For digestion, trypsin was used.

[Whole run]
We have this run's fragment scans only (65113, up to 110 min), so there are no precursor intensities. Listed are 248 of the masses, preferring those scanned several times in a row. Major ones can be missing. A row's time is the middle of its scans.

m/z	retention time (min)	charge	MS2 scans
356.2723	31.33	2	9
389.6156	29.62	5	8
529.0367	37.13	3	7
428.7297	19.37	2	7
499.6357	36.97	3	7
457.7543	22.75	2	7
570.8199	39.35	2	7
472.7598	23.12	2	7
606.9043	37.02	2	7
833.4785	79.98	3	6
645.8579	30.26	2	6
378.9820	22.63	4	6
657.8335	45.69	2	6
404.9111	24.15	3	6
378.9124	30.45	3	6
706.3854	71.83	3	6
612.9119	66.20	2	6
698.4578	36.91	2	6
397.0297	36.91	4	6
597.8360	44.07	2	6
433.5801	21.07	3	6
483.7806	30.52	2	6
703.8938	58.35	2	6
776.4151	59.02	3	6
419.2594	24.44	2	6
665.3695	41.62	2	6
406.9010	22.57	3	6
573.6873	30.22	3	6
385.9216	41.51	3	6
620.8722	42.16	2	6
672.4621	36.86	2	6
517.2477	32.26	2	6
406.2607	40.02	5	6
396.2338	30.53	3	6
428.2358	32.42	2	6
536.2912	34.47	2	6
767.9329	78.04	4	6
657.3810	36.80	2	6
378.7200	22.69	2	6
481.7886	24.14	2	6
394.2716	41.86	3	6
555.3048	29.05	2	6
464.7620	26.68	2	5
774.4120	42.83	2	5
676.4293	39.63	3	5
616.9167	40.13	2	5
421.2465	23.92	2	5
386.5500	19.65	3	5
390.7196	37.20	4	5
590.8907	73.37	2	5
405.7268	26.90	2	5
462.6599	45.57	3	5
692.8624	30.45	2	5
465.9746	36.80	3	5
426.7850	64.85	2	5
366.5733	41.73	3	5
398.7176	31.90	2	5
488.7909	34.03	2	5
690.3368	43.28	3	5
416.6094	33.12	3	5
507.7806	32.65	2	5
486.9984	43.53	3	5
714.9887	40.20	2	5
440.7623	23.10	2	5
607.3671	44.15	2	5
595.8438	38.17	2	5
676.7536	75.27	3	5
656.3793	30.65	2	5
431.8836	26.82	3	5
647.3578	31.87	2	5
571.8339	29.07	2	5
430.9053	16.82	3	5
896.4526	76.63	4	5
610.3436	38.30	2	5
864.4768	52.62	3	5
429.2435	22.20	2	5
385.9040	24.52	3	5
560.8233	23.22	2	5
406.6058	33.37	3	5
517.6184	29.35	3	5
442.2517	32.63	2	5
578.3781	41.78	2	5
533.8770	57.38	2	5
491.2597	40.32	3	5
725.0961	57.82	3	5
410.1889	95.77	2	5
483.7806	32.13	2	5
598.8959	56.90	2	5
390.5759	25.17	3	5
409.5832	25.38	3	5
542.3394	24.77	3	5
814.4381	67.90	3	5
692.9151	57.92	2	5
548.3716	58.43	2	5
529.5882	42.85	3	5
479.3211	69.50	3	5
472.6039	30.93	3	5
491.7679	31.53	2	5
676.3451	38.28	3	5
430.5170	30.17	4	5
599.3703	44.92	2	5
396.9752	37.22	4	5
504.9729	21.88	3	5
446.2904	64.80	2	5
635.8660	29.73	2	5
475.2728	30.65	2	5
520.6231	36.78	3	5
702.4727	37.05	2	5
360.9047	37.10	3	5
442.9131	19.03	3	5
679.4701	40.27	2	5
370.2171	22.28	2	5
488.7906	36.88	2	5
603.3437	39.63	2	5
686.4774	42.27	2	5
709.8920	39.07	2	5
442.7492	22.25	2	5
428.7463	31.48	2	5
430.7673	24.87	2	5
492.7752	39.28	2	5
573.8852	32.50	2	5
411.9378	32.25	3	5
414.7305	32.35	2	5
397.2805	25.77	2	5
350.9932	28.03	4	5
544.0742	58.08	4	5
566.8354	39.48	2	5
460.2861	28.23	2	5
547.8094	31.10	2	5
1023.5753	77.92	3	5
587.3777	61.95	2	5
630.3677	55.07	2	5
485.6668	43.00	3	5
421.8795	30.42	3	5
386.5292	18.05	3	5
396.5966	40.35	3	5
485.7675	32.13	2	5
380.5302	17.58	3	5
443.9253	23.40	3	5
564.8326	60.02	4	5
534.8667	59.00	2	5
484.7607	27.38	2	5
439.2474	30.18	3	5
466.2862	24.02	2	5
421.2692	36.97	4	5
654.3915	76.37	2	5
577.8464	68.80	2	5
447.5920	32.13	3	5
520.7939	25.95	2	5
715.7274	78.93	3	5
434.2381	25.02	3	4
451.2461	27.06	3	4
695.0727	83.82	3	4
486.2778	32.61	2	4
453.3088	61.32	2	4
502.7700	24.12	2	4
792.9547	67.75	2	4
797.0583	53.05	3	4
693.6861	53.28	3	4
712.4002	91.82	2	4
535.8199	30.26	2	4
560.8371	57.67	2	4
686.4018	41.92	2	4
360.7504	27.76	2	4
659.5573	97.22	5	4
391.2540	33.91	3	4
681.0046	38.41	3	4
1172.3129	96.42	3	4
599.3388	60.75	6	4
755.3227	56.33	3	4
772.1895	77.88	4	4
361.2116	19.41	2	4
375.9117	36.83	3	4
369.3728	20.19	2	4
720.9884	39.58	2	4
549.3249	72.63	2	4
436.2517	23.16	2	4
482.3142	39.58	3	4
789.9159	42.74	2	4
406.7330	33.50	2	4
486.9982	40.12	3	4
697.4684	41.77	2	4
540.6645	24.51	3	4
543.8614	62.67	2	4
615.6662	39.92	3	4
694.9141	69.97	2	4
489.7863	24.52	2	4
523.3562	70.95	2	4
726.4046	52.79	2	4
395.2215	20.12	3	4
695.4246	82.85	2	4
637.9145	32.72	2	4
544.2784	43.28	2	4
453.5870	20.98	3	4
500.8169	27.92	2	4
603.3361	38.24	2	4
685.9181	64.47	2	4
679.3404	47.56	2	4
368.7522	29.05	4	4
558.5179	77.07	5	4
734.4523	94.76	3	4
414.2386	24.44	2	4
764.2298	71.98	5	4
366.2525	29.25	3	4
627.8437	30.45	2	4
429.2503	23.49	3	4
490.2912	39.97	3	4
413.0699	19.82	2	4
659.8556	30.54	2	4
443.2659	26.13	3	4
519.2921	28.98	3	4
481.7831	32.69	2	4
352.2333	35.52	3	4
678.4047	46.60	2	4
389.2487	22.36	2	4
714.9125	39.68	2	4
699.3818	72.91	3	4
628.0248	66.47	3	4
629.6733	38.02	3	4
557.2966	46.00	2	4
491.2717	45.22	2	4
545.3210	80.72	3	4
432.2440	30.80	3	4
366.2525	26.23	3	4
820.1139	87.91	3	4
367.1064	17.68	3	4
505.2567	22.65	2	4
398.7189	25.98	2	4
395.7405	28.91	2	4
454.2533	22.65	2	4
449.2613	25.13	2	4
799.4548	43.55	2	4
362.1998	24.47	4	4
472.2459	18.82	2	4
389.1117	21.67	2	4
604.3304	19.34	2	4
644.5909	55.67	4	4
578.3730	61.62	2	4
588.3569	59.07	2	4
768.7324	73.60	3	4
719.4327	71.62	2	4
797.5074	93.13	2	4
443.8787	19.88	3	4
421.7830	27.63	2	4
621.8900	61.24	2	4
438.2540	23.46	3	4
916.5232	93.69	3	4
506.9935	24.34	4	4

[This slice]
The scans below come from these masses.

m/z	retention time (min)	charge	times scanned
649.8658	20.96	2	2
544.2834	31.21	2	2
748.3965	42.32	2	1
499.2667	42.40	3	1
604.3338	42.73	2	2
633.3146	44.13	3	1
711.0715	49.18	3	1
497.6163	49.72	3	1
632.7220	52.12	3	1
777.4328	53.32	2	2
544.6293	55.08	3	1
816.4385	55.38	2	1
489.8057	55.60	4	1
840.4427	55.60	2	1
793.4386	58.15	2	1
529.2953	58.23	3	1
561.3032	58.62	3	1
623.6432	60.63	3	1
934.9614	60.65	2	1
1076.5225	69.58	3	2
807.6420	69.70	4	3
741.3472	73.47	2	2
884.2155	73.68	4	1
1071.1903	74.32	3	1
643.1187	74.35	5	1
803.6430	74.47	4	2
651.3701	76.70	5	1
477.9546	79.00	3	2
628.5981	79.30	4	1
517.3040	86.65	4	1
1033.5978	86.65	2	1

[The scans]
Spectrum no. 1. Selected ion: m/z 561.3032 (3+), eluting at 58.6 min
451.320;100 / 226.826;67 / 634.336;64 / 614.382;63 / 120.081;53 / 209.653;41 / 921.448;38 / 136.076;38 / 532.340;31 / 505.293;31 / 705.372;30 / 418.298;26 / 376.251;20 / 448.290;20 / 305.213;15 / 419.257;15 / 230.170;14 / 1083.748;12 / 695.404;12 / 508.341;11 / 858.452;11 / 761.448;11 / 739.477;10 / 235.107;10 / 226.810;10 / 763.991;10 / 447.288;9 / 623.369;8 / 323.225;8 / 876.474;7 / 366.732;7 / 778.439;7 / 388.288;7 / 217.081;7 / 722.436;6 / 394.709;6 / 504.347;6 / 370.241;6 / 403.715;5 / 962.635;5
Explained peaks:
120.081: imm F
136.076: imm Y
217.081: internal TD
305.213: whole tag
376.251: b1
451.320: y1
505.293: b2
614.382: y2
634.336: b3
705.372: b4
761.448: y3
876.474: y4
921.448: b6
Match: [TMTpro]-AEEATDFYK[TMTpro]
Probability correct: 0.99

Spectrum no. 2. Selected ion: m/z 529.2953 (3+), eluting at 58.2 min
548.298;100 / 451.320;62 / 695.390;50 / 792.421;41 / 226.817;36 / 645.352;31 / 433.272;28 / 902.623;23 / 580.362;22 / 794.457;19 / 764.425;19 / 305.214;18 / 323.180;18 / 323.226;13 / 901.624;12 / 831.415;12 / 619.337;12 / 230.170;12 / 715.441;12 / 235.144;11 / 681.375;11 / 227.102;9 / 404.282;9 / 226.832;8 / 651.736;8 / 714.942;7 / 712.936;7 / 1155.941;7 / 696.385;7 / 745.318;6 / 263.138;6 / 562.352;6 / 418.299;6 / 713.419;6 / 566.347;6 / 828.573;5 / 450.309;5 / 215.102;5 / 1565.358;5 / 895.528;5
Explained peaks:
215.102: internal VD
305.214: whole tag
433.272: b1
451.320: y1
548.298: b2
562.352: y2-H2O
580.362: y2
645.352: b3
695.390: y3
764.425: a4
792.421: b4
794.457: y4
Match: [TMTpro]-QDPFVDEK[TMTpro]
Probability correct: 0.99

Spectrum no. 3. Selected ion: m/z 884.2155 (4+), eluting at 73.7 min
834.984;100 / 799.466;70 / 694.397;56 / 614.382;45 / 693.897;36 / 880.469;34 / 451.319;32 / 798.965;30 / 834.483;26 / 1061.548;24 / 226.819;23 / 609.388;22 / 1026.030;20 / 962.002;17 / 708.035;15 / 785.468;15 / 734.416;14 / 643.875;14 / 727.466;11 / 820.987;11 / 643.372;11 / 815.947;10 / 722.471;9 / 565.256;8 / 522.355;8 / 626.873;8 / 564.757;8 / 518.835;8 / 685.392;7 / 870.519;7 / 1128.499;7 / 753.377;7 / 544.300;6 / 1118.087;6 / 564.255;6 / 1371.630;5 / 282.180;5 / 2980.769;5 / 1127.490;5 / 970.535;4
Explained peaks:
451.319: y1
518.835: b4^2
614.382: y2
626.873: b6^2
727.466: y3
734.416: b8^2
815.947: b9^2
880.469: b10^2
962.002: b11^2
1026.030: b12^2
1061.548: b13^2
1118.087: b14^2
Match: [TMTpro]-EGLK[TMTpro]SETNYEYQAIAEEDGAIYK[TMTpro]
Probability correct: 0.99

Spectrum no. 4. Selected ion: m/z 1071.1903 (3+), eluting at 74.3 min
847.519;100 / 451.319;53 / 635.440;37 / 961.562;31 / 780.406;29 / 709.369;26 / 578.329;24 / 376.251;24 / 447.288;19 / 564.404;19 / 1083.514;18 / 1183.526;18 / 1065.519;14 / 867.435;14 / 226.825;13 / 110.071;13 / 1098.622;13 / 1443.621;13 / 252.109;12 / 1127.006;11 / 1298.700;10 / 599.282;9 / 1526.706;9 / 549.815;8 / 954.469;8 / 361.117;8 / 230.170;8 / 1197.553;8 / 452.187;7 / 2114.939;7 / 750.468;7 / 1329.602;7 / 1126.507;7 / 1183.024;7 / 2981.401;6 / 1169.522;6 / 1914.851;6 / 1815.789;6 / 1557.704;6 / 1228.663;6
Explained peaks:
110.071: imm H
252.109: internal HN
361.117: internal GGMD
376.251: b1
447.288: b2
451.319: y1
452.187: internal AEHN
549.815: y7^2
564.404: y2
578.329: b3
635.440: y3
709.369: b4
750.468: y4
780.406: b5
847.519: y5
867.435: b6
954.469: b7
961.562: y6
1065.519: precursor-NH3^3
1083.514: b8
1098.622: y7
1183.024: b20^2
1183.526: b20^2 iso1
1197.553: b10
1298.700: y9
1443.621: b12
Match: [TMTpro]-AAMMASSEGGMDIEEVAEHNPDAIK[TMTpro]
Probability correct: 0.99

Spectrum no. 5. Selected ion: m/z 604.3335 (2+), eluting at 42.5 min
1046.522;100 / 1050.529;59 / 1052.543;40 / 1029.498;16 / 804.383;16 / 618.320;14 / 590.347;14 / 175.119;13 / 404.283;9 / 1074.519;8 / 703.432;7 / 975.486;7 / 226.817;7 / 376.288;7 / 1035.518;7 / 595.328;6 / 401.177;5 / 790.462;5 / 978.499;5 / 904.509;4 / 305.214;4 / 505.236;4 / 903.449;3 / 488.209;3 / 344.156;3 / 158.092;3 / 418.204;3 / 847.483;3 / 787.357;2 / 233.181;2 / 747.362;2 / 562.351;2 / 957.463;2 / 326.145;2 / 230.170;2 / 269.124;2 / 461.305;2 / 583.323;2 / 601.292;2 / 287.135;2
Explained peaks:
158.092: y1-NH3
175.119: y1
287.135: y2-NH3
305.214: whole tag
344.156: y3-NH3
376.288: a1
401.177: y4-NH3
404.283: b1
418.204: y4
461.305: b2
488.209: y5-NH3
505.236: y5
562.351: a3
590.347: b3
595.328: precursor-H2O^2
601.292: y6-NH3
618.320: y6
703.432: b4
747.362: y7
787.357: y8-NH3
790.462: b5
804.383: y8
847.483: b6
904.509: b7
Match: [TMTpro]-VGELSGGER
Probability correct: 0.99

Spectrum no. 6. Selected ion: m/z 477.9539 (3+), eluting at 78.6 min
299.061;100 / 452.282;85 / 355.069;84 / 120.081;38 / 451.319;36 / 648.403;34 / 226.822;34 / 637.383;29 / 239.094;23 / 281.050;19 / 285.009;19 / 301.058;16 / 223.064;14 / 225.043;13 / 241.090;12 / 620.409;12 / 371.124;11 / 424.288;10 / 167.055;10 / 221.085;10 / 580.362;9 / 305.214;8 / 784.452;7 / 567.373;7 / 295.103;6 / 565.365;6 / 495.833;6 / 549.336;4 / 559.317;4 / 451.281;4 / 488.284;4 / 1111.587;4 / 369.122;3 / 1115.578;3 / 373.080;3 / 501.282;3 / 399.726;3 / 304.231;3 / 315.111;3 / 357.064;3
Explained peaks:
120.081: imm F
305.214: whole tag
424.288: a1
451.319: y1
452.282: b1
549.336: b2
580.362: y2
620.409: a3
637.383: y3
648.403: b3
784.452: y4
Match: [TMTpro]-FPVFGEK[TMTpro]
Probability correct: 0.99

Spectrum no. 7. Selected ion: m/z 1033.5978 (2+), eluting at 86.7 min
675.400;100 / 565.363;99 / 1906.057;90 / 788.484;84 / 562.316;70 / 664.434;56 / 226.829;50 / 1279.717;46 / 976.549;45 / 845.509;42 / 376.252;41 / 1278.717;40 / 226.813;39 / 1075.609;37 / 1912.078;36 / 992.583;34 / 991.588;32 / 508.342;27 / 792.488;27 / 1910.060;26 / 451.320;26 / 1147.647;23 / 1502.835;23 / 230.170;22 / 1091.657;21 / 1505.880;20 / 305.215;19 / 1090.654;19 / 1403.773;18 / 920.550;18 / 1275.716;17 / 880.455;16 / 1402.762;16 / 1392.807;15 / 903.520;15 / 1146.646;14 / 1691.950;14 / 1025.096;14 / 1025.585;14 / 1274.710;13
Explained peaks:
305.215: whole tag
376.252: b1
451.320: y1
508.342: y2
562.316: b3
565.363: y3
664.434: y4
675.400: b4
788.484: b5
792.488: y5
845.509: b6
903.520: y6-NH3
920.550: y6
976.549: b7
991.588: y7
992.583: y7 iso1
1025.096: precursor-NH3^2
1075.609: b8
1090.654: y8
1091.657: y8 iso1
1146.646: b9
1274.710: b10
1275.716: b10 iso1
1278.717: y10
1279.717: y10 iso1
1402.762: b11
1403.773: b11 iso1
Match: [TMTpro]-AGELIGMVAQQVGGK[TMTpro]
Probability correct: 0.99

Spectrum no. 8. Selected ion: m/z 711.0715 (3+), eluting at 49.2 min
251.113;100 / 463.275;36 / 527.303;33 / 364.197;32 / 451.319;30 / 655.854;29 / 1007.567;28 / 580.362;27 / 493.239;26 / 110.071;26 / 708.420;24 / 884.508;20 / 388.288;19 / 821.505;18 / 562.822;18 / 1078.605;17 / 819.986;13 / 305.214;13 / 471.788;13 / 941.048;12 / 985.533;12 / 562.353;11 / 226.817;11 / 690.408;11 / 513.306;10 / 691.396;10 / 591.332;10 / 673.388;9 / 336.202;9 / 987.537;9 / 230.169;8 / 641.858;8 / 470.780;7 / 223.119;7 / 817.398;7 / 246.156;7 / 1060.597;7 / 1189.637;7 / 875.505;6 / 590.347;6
Explained peaks:
110.071: imm H
223.119: a2
251.113: b2
305.214: whole tag
336.202: a3
364.197: b3
451.319: y1
463.275: b5^2
493.239: b4
527.303: b6^2
562.353: y2-H2O
562.822: b7^2
580.362: y2
591.332: b8^2
655.854: b9^2
673.388: y12^3
690.408: y3-H2O
691.396: y3-NH3
708.420: y3
819.986: y9^2
821.505: y4
875.505: y10-H2O^2
884.508: y10^2
941.048: y11^2
1007.567: y6
1060.597: y7-H2O
1078.605: y7
1189.637: y8-NH3
Match: [Acetyl]-AHIEK[TMTpro]QAGELQEK[TMTpro]
Probability correct: 0.99

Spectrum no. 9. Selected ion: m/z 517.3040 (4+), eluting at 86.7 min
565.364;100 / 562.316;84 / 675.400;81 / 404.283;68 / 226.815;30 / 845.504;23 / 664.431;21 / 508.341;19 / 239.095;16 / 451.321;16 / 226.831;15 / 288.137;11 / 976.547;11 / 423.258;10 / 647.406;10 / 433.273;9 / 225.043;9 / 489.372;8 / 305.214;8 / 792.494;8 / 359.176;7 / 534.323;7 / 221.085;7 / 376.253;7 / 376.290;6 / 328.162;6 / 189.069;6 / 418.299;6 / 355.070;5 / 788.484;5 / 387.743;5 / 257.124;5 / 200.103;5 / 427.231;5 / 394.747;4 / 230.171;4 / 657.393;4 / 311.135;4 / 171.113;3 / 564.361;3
Same neutral mass as scan 7, at another charge and at about the same time. Shared peaks include scan 7's b5, b6, b7, y1, y2, y3, y4 and y5.
Explained peaks:
171.113: internal IG
189.069: internal GM
200.103: internal AQ
257.124: internal QQ
288.137: internal GMV
305.214: whole tag
328.162: internal AQQ
359.176: internal GMVA
376.253: b1
427.231: internal VAQQ
433.273: b2
451.321: y1
508.341: y2
534.323: a3
562.316: b3
565.364: y3
647.406: y4-NH3
657.393: b4-H2O
664.431: y4
675.400: b4
788.484: b5
792.494: y5
845.504: b6
976.547: b7
Match: [TMTpro]-AGELIGMVAQQVGGK[TMTpro]
Probability correct: 0.99

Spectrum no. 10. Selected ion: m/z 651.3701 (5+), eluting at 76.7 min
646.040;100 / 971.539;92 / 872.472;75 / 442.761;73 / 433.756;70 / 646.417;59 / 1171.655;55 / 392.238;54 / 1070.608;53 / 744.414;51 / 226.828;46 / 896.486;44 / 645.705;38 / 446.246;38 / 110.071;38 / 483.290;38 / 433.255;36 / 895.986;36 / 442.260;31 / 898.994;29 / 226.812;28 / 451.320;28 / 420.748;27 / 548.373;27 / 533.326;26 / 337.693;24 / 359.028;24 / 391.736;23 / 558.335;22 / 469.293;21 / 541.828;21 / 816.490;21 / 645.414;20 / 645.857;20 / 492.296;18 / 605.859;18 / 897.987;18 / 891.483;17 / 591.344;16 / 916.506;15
Explained peaks:
110.071: imm H
451.320: y1
548.373: y2
591.344: b3
816.490: y5
872.472: y14-NH3^2
891.483: b6
916.506: y15^2
Match: [TMTpro]-ATNTQAMIATIASGNVHIISHPGNPK[TMTpro] picked at isotope +1
Probability correct: 0.60

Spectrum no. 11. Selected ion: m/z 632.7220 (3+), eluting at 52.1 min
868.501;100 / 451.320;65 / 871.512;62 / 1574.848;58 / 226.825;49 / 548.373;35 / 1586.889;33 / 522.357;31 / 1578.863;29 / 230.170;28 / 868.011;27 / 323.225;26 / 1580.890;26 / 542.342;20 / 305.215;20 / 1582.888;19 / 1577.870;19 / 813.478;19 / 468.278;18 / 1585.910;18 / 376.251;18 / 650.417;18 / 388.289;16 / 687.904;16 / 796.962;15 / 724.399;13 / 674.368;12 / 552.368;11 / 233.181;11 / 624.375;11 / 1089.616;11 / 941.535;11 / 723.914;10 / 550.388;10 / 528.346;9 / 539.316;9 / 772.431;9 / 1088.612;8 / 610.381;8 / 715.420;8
Explained peaks:
305.215: whole tag
376.251: b1
451.320: y1
522.357: y2
542.342: b4^2
650.417: y3
687.904: b6^2
813.478: y4
941.535: y5
1088.612: y6
1089.616: y6 iso1
Match: [TMTpro]-AK[TMTpro]FQYQAK[TMTpro]
Probability correct: 0.99

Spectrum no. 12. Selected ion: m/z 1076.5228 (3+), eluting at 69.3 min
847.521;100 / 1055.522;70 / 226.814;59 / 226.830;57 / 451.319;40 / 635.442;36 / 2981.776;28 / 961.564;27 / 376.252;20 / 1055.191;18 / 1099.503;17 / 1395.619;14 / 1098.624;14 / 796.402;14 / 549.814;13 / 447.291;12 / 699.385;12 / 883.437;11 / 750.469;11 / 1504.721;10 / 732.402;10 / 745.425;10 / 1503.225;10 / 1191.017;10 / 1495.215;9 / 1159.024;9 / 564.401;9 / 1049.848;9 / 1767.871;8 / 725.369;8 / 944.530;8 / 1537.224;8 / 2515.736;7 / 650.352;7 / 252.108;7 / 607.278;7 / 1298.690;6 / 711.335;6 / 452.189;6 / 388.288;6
Relative to scan 4, this peptide measures about 16.00 Da heavier. Recurring here: scan 4's y2, y3, y4, y5, y6, y7, y7^2 and y9. Moved by the same mass, divided by the ion's charge: scan 4's b4 to 725.369, b5 to 796.402, b6 to 883.437, b8 to 1099.503, b20^2 to 1191.017.
Explained peaks:
252.108: internal HN
376.252: b1
447.291: b2
451.319: y1
452.189: internal AEHN
549.814: y7^2
564.401: y2
635.442: y3
699.385: y10^2
725.369: b4
732.402: b5-CH4SO
750.469: y4
796.402: b5
847.521: y5
883.437: b6
944.530: y6-NH3
961.564: y6
1055.191: precursor-CH4SO^3
1098.624: y7
1099.503: b8
1191.017: b20^2
1298.690: y9
1395.619: b12-CH4SO
Match: [TMTpro]-AAM[Oxidation]MASSEGGMDIEEVAEHNPDAIK[TMTpro]
Probability correct: 0.50
Close rivals: [TMTpro]-AAMM[Oxidation]ASSEGGMDIEEVAEHNPDAIK[TMTpro] (prob. 0.50)

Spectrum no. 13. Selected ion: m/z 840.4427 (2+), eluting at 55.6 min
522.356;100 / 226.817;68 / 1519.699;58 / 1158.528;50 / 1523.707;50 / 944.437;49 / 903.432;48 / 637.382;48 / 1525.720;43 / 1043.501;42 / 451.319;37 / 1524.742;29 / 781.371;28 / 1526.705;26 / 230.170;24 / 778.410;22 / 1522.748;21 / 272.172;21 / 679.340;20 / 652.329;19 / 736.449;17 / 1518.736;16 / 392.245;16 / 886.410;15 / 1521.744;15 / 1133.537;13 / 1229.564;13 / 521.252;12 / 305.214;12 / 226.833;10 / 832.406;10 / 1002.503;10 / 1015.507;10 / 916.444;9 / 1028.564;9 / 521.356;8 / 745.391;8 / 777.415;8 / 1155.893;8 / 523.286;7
Explained peaks:
305.214: whole tag
392.245: b1
451.319: y1
522.356: y2
523.286: b2
637.382: y3
652.329: b3
736.449: y4
781.371: b4
916.444: a5
944.437: b5
1015.507: a6
1028.564: y6
1043.501: b6
1158.528: b7
1229.564: b8
Match: [TMTpro]-SMEEYVN[Deamidated]AK[TMTpro]
Probability correct: 0.99

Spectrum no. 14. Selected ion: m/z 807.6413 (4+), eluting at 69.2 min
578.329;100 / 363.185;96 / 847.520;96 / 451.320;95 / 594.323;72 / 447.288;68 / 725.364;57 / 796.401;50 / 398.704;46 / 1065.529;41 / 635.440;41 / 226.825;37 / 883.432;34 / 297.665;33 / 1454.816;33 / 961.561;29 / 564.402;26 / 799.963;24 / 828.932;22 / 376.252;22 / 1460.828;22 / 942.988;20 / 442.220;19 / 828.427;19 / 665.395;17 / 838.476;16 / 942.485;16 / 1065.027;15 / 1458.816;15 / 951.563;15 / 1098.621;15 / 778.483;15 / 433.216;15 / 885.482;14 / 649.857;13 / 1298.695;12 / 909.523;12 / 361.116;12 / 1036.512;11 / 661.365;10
Relative to scan 4, this peptide measures about 15.99 Da heavier. Recurring here: scan 4's b2, y1, y2, y3, y5, y6, y7 and y9. Moved by the same mass: that scan's b3 to 594.323, b4 to 725.364, b5 to 796.401, b6 to 883.432.
Explained peaks:
361.116: internal GGMD
376.252: b1
447.288: b2
451.320: y1
564.402: y2
594.323: b3
635.440: y3
649.857: y9^2
661.365: b4-CH4SO
725.364: b4
796.401: b5
828.427: y12^2
828.932: y12^2 iso1
847.520: y5
883.432: b6
942.485: y14^2
942.988: y14^2 iso1
961.561: y6
1036.512: y16^2
1065.027: y17^2
1098.621: y7
1298.695: y9
Match: [TMTpro]-AAM[Oxidation]MASSEGGMDIEEVAEHNPDAIK[TMTpro]
Probability correct: 0.60
Close rivals: [TMTpro]-AAMM[Oxidation]ASSEGGMDIEEVAEHNPDAIK[TMTpro] (prob. 0.40)
Probably mixed in: [TMTpro]-NFVLMQQK[TMTpro] [z=2] - b3 665.395, y4 838.476, b5 909.523, y5 951.563

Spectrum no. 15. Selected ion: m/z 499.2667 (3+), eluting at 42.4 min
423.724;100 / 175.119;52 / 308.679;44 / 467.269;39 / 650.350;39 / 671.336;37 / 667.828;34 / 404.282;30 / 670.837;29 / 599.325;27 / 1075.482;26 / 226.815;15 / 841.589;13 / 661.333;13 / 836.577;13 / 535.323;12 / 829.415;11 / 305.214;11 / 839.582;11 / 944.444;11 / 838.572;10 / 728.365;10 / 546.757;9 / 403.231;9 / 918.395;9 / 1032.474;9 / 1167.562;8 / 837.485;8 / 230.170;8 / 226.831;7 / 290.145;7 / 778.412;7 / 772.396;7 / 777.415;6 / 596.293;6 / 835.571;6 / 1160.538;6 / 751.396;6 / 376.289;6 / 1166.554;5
Explained peaks:
175.119: y1
290.145: y2
305.214: whole tag
308.679: y5^2
376.289: a1
403.231: y3
404.282: b1
423.724: y7^2
535.323: b2
546.757: y9^2
599.325: y5-NH3
650.350: b3
661.333: b9^2
728.365: y6-NH3
751.396: b4
829.415: y7-NH3
944.444: y8-NH3
1075.482: y9-NH3
Match: [TMTpro]-VMDTEGRIDR
Probability correct: 0.99

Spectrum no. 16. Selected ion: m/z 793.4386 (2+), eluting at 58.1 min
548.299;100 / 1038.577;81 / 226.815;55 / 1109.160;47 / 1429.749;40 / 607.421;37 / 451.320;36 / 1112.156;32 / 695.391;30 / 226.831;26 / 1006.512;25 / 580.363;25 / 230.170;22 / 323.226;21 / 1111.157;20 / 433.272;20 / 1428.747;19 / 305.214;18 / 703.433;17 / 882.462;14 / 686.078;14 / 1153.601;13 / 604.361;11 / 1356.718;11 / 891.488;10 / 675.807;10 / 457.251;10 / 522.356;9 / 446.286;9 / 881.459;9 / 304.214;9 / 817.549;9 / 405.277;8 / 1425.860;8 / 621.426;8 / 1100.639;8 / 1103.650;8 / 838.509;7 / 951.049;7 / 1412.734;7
Same neutral mass as scan 2, at another charge and at about the same time. Shared peaks include that scan's b1, b2, y1, y2 and y3.
Explained peaks:
305.214: whole tag
405.277: a1
433.272: b1
451.320: y1
548.299: b2
580.363: y2
695.391: y3
891.488: b5
1006.512: b6
1038.577: y6
1153.601: y7
Match: [TMTpro]-QDPFVDEK[TMTpro]
Probability correct: 0.99

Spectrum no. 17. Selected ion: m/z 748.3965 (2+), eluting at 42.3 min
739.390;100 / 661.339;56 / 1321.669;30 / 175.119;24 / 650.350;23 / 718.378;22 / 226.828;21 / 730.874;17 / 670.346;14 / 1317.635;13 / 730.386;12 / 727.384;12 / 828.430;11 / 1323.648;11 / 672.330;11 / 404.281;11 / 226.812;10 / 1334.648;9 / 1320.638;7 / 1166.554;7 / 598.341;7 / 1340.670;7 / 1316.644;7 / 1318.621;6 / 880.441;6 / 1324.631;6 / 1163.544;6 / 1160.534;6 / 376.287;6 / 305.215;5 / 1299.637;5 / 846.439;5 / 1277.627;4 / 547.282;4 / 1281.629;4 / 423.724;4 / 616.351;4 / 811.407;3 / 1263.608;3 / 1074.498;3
The same neutral mass as scan 15, in a different charge state and at about the same time. Recurring here: scan 15's b1, b3, b9^2, y1 and y7^2.
Explained peaks:
175.119: y1
305.215: whole tag
376.287: a1
404.281: b1
423.724: y7^2
547.282: b7^2
598.341: y5-H2O
616.351: y5
650.350: b3
661.339: b9^2
727.384: y6-H2O
739.390: precursor-H2O^2
828.430: y7-H2O
846.439: y7
880.441: b5
1074.498: y9-H2O
1321.669: b9
Match: [TMTpro]-VMDTEGRIDR
Probability correct: 0.95

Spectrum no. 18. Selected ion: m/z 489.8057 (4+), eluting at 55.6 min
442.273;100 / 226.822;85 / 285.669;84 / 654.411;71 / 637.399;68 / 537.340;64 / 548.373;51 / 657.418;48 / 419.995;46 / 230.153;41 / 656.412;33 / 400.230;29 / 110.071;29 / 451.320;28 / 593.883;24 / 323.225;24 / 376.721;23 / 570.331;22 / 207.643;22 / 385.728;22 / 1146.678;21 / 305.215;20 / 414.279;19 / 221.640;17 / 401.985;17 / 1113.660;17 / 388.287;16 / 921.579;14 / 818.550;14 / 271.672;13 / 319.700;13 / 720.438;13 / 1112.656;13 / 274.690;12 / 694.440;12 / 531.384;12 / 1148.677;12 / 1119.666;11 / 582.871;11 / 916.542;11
Explained peaks:
110.071: imm H
221.640: b1^2
285.669: b2^2
305.215: whole tag
376.721: b4-H2O^2
385.728: b4^2
400.230: y4
414.279: a1
442.273: b1
537.340: y8^2
570.331: b2
593.883: y9^2
637.399: y10^2
Match: [TMTpro]-HQLSIGALK[TMTpro]PGAR
Probability correct: 0.99

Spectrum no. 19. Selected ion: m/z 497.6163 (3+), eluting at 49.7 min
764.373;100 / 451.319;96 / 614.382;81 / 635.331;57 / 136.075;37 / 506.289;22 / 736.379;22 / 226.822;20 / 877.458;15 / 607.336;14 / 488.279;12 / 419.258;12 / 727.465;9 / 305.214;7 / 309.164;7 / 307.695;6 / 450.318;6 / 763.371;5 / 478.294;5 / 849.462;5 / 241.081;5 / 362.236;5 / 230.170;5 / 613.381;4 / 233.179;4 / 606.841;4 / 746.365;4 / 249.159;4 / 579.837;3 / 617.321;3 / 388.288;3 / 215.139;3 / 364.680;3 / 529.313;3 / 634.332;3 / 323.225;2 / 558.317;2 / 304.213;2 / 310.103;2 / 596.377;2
Explained peaks:
136.075: imm Y
305.214: whole tag
307.695: y2^2
362.236: b1
419.258: b2
451.319: y1
478.294: a3
488.279: b3-H2O
506.289: b3
607.336: a4
614.382: y2
617.321: b4-H2O
635.331: b4
727.465: y3
736.379: a5
746.365: b5-H2O
764.373: b5
849.462: a6
877.458: b6
Match: [TMTpro]-GGSEELYK[TMTpro]
Probability correct: 0.99

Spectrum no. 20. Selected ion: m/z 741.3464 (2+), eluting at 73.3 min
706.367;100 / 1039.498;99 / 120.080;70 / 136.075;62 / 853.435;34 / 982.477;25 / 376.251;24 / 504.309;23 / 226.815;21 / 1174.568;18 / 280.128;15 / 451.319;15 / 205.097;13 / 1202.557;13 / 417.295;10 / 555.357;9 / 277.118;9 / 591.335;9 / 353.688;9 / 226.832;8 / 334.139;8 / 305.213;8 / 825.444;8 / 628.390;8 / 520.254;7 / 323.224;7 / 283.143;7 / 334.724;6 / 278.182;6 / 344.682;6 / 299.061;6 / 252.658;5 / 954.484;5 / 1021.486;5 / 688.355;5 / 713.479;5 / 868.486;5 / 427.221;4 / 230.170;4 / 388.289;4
Explained peaks:
120.080: imm F
136.075: imm Y
205.097: internal FG
277.118: internal FE
280.128: y3
305.213: whole tag
334.139: internal FEG
376.251: b1
504.309: b2
591.335: b3
688.355: b4-H2O
706.367: b4
825.444: a5
853.435: b5
954.484: a6
982.477: b6
1021.486: b7-H2O
1039.498: b7
1174.568: a8
1202.557: b8
Match: [TMTpro]-AQSDFEGYFGG
Probability correct: 0.99

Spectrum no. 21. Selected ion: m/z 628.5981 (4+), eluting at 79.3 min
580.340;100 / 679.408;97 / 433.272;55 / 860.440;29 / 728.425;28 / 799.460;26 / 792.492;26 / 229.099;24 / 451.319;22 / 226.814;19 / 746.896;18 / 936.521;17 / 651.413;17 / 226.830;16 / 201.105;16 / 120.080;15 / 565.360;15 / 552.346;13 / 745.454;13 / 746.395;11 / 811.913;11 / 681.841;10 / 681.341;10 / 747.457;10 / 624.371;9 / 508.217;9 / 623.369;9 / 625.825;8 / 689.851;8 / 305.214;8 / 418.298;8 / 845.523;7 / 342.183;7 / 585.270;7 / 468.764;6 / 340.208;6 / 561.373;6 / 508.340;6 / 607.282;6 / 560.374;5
Explained peaks:
120.080: imm F
201.105: internal PM-CO
229.099: internal PM
305.214: whole tag
342.183: internal IPM
433.272: b1
451.319: y1
468.764: y5^2
552.346: a2
565.360: y2
580.340: b2
585.270: internal PMIQD
625.825: y8^2
651.413: a3
679.408: b3
681.341: y9-NH3^2
681.841: y9-NH3^2 iso1
689.851: y9^2
728.425: y3
746.395: y10^2
746.896: y10^2 iso1
792.492: b4
799.460: y4
811.913: y11^2
860.440: y12^2
936.521: y5
Match: [TMTpro]-QFVIPMIQDQAHAYNK[TMTpro]
Probability correct: 0.99

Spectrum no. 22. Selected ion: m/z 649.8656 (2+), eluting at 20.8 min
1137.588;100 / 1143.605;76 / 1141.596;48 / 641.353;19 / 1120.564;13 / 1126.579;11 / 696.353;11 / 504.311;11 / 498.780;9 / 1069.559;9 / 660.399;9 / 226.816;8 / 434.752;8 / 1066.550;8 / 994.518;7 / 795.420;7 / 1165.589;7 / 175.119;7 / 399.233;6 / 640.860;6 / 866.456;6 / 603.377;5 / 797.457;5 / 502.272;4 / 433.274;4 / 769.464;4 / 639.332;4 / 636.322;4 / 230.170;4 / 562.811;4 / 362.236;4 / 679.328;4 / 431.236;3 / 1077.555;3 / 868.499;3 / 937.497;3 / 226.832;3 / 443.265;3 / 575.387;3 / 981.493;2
Explained peaks:
175.119: y1
362.236: b1
399.233: b6^2
431.236: y3
433.274: b2
434.752: b7^2
498.780: b8^2
502.272: y4
504.311: b3
562.811: b9^2
575.387: a4
603.377: b4
639.332: y5
640.860: precursor-H2O^2
641.353: precursor-NH3^2
660.399: b5
679.328: y6-NH3
696.353: y6
769.464: a6
795.420: y7
797.457: b6
866.456: y8
868.499: b7
937.497: y9
Match: [TMTpro]-GAAVGHAQQR
Probability correct: 0.99

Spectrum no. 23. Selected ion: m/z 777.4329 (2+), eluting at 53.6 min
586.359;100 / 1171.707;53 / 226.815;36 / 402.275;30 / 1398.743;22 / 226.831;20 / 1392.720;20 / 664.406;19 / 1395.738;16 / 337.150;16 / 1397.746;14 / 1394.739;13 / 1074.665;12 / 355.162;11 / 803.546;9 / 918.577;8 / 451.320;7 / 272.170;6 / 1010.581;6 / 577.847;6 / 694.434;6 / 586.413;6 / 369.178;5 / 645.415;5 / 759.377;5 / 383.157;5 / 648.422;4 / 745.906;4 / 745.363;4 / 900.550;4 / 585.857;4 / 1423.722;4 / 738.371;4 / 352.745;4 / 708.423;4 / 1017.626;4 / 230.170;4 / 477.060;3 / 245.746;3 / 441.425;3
Explained peaks: none
Match: no confident match

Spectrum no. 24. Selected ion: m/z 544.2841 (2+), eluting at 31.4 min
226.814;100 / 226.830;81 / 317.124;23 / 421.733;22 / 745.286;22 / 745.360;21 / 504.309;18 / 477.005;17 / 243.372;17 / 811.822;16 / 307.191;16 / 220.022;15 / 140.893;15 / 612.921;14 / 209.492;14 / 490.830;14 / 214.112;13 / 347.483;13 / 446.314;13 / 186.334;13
Explained peaks: none
Match: none found

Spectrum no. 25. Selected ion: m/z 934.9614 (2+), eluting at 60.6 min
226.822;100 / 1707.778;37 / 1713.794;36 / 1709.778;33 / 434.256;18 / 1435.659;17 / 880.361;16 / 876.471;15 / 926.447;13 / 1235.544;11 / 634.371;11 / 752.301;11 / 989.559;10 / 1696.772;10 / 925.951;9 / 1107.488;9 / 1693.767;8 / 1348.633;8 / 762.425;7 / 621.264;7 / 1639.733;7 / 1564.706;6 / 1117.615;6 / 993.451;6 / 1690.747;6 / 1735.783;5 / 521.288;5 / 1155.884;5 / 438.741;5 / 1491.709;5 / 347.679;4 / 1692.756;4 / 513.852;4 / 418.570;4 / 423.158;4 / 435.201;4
Explained peaks:
434.256: b1
435.201: y3
521.288: b2
621.264: y5
634.371: b3
752.301: y6
762.425: b4
876.471: b5
880.361: y7
925.951: precursor-H2O^2
926.447: precursor-NH3^2
989.559: b6
993.451: y8
1107.488: y9
1117.615: b7
1235.544: y10
1348.633: y11
1435.659: y12
Match: [TMTpro]-ESLQNIQMGEMER
Probability correct: 0.99

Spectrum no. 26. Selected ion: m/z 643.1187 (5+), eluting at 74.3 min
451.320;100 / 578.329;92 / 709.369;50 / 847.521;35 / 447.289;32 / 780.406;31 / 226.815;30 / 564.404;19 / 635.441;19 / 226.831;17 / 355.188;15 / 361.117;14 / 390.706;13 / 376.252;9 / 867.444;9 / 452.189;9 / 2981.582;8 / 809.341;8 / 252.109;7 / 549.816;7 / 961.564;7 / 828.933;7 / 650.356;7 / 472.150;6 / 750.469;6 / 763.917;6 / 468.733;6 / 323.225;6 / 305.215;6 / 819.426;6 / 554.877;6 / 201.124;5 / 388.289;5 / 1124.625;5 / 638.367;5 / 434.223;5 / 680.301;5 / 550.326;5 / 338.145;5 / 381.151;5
Same neutral mass as scan 4, in a different charge state and at about the same time. Recurring here: scan 4's b6, y1, y2, y3, y4, y5, y6 and y7^2.
Explained peaks:
252.109: internal HN
305.215: whole tag
338.145: internal AEH
361.117: internal GGMD
376.252: b1
381.151: internal EHN
447.289: b2
451.320: y1
452.189: internal AEHN
549.816: y7^2
564.404: y2
578.329: b3
635.441: y3
709.369: b4
750.469: y4
763.917: y11^2
780.406: b5
819.426: y12-H2O^2
847.521: y5
867.444: b6
961.564: y6
Match: [TMTpro]-AAMMASSEGGMDIEEVAEHNPDAIK[TMTpro]
Probability correct: 0.99

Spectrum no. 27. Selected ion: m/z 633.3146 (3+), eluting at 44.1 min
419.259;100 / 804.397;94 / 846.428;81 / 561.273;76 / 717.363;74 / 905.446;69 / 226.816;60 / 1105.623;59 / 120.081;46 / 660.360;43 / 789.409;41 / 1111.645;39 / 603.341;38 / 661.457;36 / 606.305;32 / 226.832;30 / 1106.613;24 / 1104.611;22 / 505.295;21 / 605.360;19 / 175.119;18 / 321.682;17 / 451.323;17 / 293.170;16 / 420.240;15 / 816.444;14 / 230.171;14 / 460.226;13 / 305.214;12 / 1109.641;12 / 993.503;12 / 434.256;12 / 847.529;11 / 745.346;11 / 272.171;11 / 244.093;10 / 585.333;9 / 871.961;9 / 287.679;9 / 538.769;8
Explained peaks:
120.081: imm F
175.119: y1
244.093: internal GEG
305.214: whole tag
419.259: b1
460.226: y4
561.273: y5
585.333: b3-H2O
603.341: b3
660.360: b4
717.363: y7
789.409: b5
804.397: y8
846.428: b6
905.446: y9
993.503: b7
Match: [TMTpro]-NPSGEGFTSGVTNNGR
Probability correct: 0.99

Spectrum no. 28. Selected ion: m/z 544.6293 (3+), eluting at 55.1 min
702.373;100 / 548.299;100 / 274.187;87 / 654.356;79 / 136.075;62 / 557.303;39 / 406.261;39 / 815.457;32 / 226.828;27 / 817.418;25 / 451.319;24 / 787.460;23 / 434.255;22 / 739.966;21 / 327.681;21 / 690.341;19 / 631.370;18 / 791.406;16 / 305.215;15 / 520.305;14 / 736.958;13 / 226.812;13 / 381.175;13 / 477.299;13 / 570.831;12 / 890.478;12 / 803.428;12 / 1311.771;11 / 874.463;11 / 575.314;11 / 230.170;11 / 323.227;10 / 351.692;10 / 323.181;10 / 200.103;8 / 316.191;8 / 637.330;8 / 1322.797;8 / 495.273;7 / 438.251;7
Explained peaks:
136.075: imm Y
274.187: y2
305.215: whole tag
327.681: y6^2
381.175: internal PPAD
406.261: a1
434.255: b1
520.305: a2
548.299: b2
557.303: y5
637.330: y6-NH3
654.356: y6
702.373: b4
787.460: a5
815.457: b5
817.418: y7
Match: [TMTpro]-ENPGIYPPADVR
Probability correct: 0.99
Probably mixed in: [TMTpro]-TPQQALDTAVER [z=3] - y5 575.314, b3 631.370, y6 690.341, y7 803.428, y8 874.463

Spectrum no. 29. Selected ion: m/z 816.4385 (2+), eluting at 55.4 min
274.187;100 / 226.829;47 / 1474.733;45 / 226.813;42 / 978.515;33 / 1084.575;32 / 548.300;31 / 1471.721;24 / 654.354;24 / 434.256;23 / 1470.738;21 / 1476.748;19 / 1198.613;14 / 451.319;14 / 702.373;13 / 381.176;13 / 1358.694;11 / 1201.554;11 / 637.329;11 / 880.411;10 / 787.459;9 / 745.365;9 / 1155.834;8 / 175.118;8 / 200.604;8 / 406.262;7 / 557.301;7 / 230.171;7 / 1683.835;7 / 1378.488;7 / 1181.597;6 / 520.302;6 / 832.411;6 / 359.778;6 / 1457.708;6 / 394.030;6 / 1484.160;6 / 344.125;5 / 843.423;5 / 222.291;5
The same neutral mass as scan 28, in a different charge state and at about the same time. The peaks in common include scan 28's b1, b2, b4, y2, y5 and y6.
Explained peaks:
175.118: y1
274.187: y2
381.176: internal PPAD
406.262: a1
434.256: b1
520.302: a2
548.300: b2
557.301: y5
637.329: y6-NH3
654.354: y6
702.373: b4
978.515: b6
1084.575: y10
1181.597: y11-NH3
1198.613: y11
1358.694: b10
Match: [TMTpro]-ENPGIYPPADVR
Probability correct: 0.99

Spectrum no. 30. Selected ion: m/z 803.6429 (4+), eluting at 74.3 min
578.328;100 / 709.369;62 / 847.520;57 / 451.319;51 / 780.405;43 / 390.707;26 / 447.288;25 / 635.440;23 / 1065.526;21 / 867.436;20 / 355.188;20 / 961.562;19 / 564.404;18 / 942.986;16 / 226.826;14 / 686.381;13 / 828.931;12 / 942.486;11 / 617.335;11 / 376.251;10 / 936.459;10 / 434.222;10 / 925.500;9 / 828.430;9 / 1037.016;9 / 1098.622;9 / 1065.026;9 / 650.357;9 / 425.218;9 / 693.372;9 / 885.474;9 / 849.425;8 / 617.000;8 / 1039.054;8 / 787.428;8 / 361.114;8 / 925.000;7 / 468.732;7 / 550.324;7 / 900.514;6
Same neutral mass as scan 4, at another charge and at about the same time. Recurring here: scan 4's b5, b6, y1, y2, y3, y5, y6 and y7.
Explained peaks:
361.114: internal GGMD
376.251: b1
447.288: b2
451.319: y1
564.404: y2
578.328: b3
635.440: y3
709.369: b4
780.405: b5
828.430: y12^2
828.931: y12^2 iso1
847.520: y5
849.425: b6-H2O
867.436: b6
936.459: b7-H2O
942.486: y14^2
942.986: y14^2 iso1
961.562: y6
1065.026: y17^2
1065.526: y17^2 iso1
1098.622: y7
Match: [TMTpro]-AAMMASSEGGMDIEEVAEHNPDAIK[TMTpro]
Probability correct: 0.99

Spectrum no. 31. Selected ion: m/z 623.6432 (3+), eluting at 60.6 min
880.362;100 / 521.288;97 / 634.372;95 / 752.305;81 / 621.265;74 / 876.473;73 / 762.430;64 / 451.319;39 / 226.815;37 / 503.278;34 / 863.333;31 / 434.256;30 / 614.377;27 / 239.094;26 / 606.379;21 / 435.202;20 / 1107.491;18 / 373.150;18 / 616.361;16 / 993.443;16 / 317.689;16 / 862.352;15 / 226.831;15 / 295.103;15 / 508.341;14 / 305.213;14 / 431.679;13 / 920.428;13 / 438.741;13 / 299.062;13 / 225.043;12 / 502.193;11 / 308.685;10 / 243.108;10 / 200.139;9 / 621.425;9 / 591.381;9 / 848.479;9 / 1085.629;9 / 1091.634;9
The same neutral mass as scan 25, at another charge and at about the same time. Shared peaks include that scan's b4, b5, y3, y5, y6, y7, y8 and y9.
Explained peaks:
243.108: internal QN
305.213: whole tag
431.679: y7-H2O^2
434.256: b1
435.202: y3
503.278: b2-H2O
521.288: b2
606.379: a3
616.361: b3-H2O
621.265: y5
634.372: b3
752.305: y6
762.430: b4
848.479: a5
862.352: y7-H2O
863.333: y7-NH3
876.473: b5
880.362: y7
993.443: y8
1107.491: y9
Match: [TMTpro]-ESLQNIQMGEMER
Probability correct: 0.99

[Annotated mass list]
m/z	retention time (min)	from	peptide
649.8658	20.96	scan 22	[TMTpro]-GAAVGHAQQR
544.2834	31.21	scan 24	unassigned
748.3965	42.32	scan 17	[TMTpro]-VMDTEGRIDR
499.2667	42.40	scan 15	[TMTpro]-VMDTEGRIDR
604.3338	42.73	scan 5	[TMTpro]-VGELSGGER
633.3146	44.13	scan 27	[TMTpro]-NPSGEGFTSGVTNNGR
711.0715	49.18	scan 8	[Acetyl]-AHIEK[TMTpro]QAGELQEK[TMTpro]
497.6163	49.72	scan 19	[TMTpro]-GGSEELYK[TMTpro]
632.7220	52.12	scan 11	[TMTpro]-AK[TMTpro]FQYQAK[TMTpro]
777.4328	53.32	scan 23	unassigned
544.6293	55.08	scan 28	[TMTpro]-ENPGIYPPADVR
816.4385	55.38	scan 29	[TMTpro]-ENPGIYPPADVR
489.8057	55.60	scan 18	[TMTpro]-HQLSIGALK[TMTpro]PGAR
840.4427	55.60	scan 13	[TMTpro]-SMEEYVN[Deamidated]AK[TMTpro]
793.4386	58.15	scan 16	[TMTpro]-QDPFVDEK[TMTpro]
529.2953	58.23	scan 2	[TMTpro]-QDPFVDEK[TMTpro]
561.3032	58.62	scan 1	[TMTpro]-AEEATDFYK[TMTpro]
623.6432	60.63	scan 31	[TMTpro]-ESLQNIQMGEMER
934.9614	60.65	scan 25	[TMTpro]-ESLQNIQMGEMER
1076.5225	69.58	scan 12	[TMTpro]-AAM[Oxidation]MASSEGGMDIEEVAEHNPDAIK[TMTpro] (site uncertain)
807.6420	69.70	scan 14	[TMTpro]-AAM[Oxidation]MASSEGGMDIEEVAEHNPDAIK[TMTpro] (site uncertain)
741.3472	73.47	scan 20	[TMTpro]-AQSDFEGYFGG
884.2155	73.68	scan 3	[TMTpro]-EGLK[TMTpro]SETNYEYQAIAEEDGAIYK[TMTpro]
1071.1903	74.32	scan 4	[TMTpro]-AAMMASSEGGMDIEEVAEHNPDAIK[TMTpro]
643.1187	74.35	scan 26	[TMTpro]-AAMMASSEGGMDIEEVAEHNPDAIK[TMTpro]
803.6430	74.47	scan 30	[TMTpro]-AAMMASSEGGMDIEEVAEHNPDAIK[TMTpro]
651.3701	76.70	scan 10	[TMTpro]-ATNTQAMIATIASGNVHIISHPGNPK[TMTpro] picked at isotope +1 (uncertain)
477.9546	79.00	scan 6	[TMTpro]-FPVFGEK[TMTpro]
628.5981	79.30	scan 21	[TMTpro]-QFVIPMIQDQAHAYNK[TMTpro]
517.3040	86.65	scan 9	[TMTpro]-AGELIGMVAQQVGGK[TMTpro]
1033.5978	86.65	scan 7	[TMTpro]-AGELIGMVAQQVGGK[TMTpro]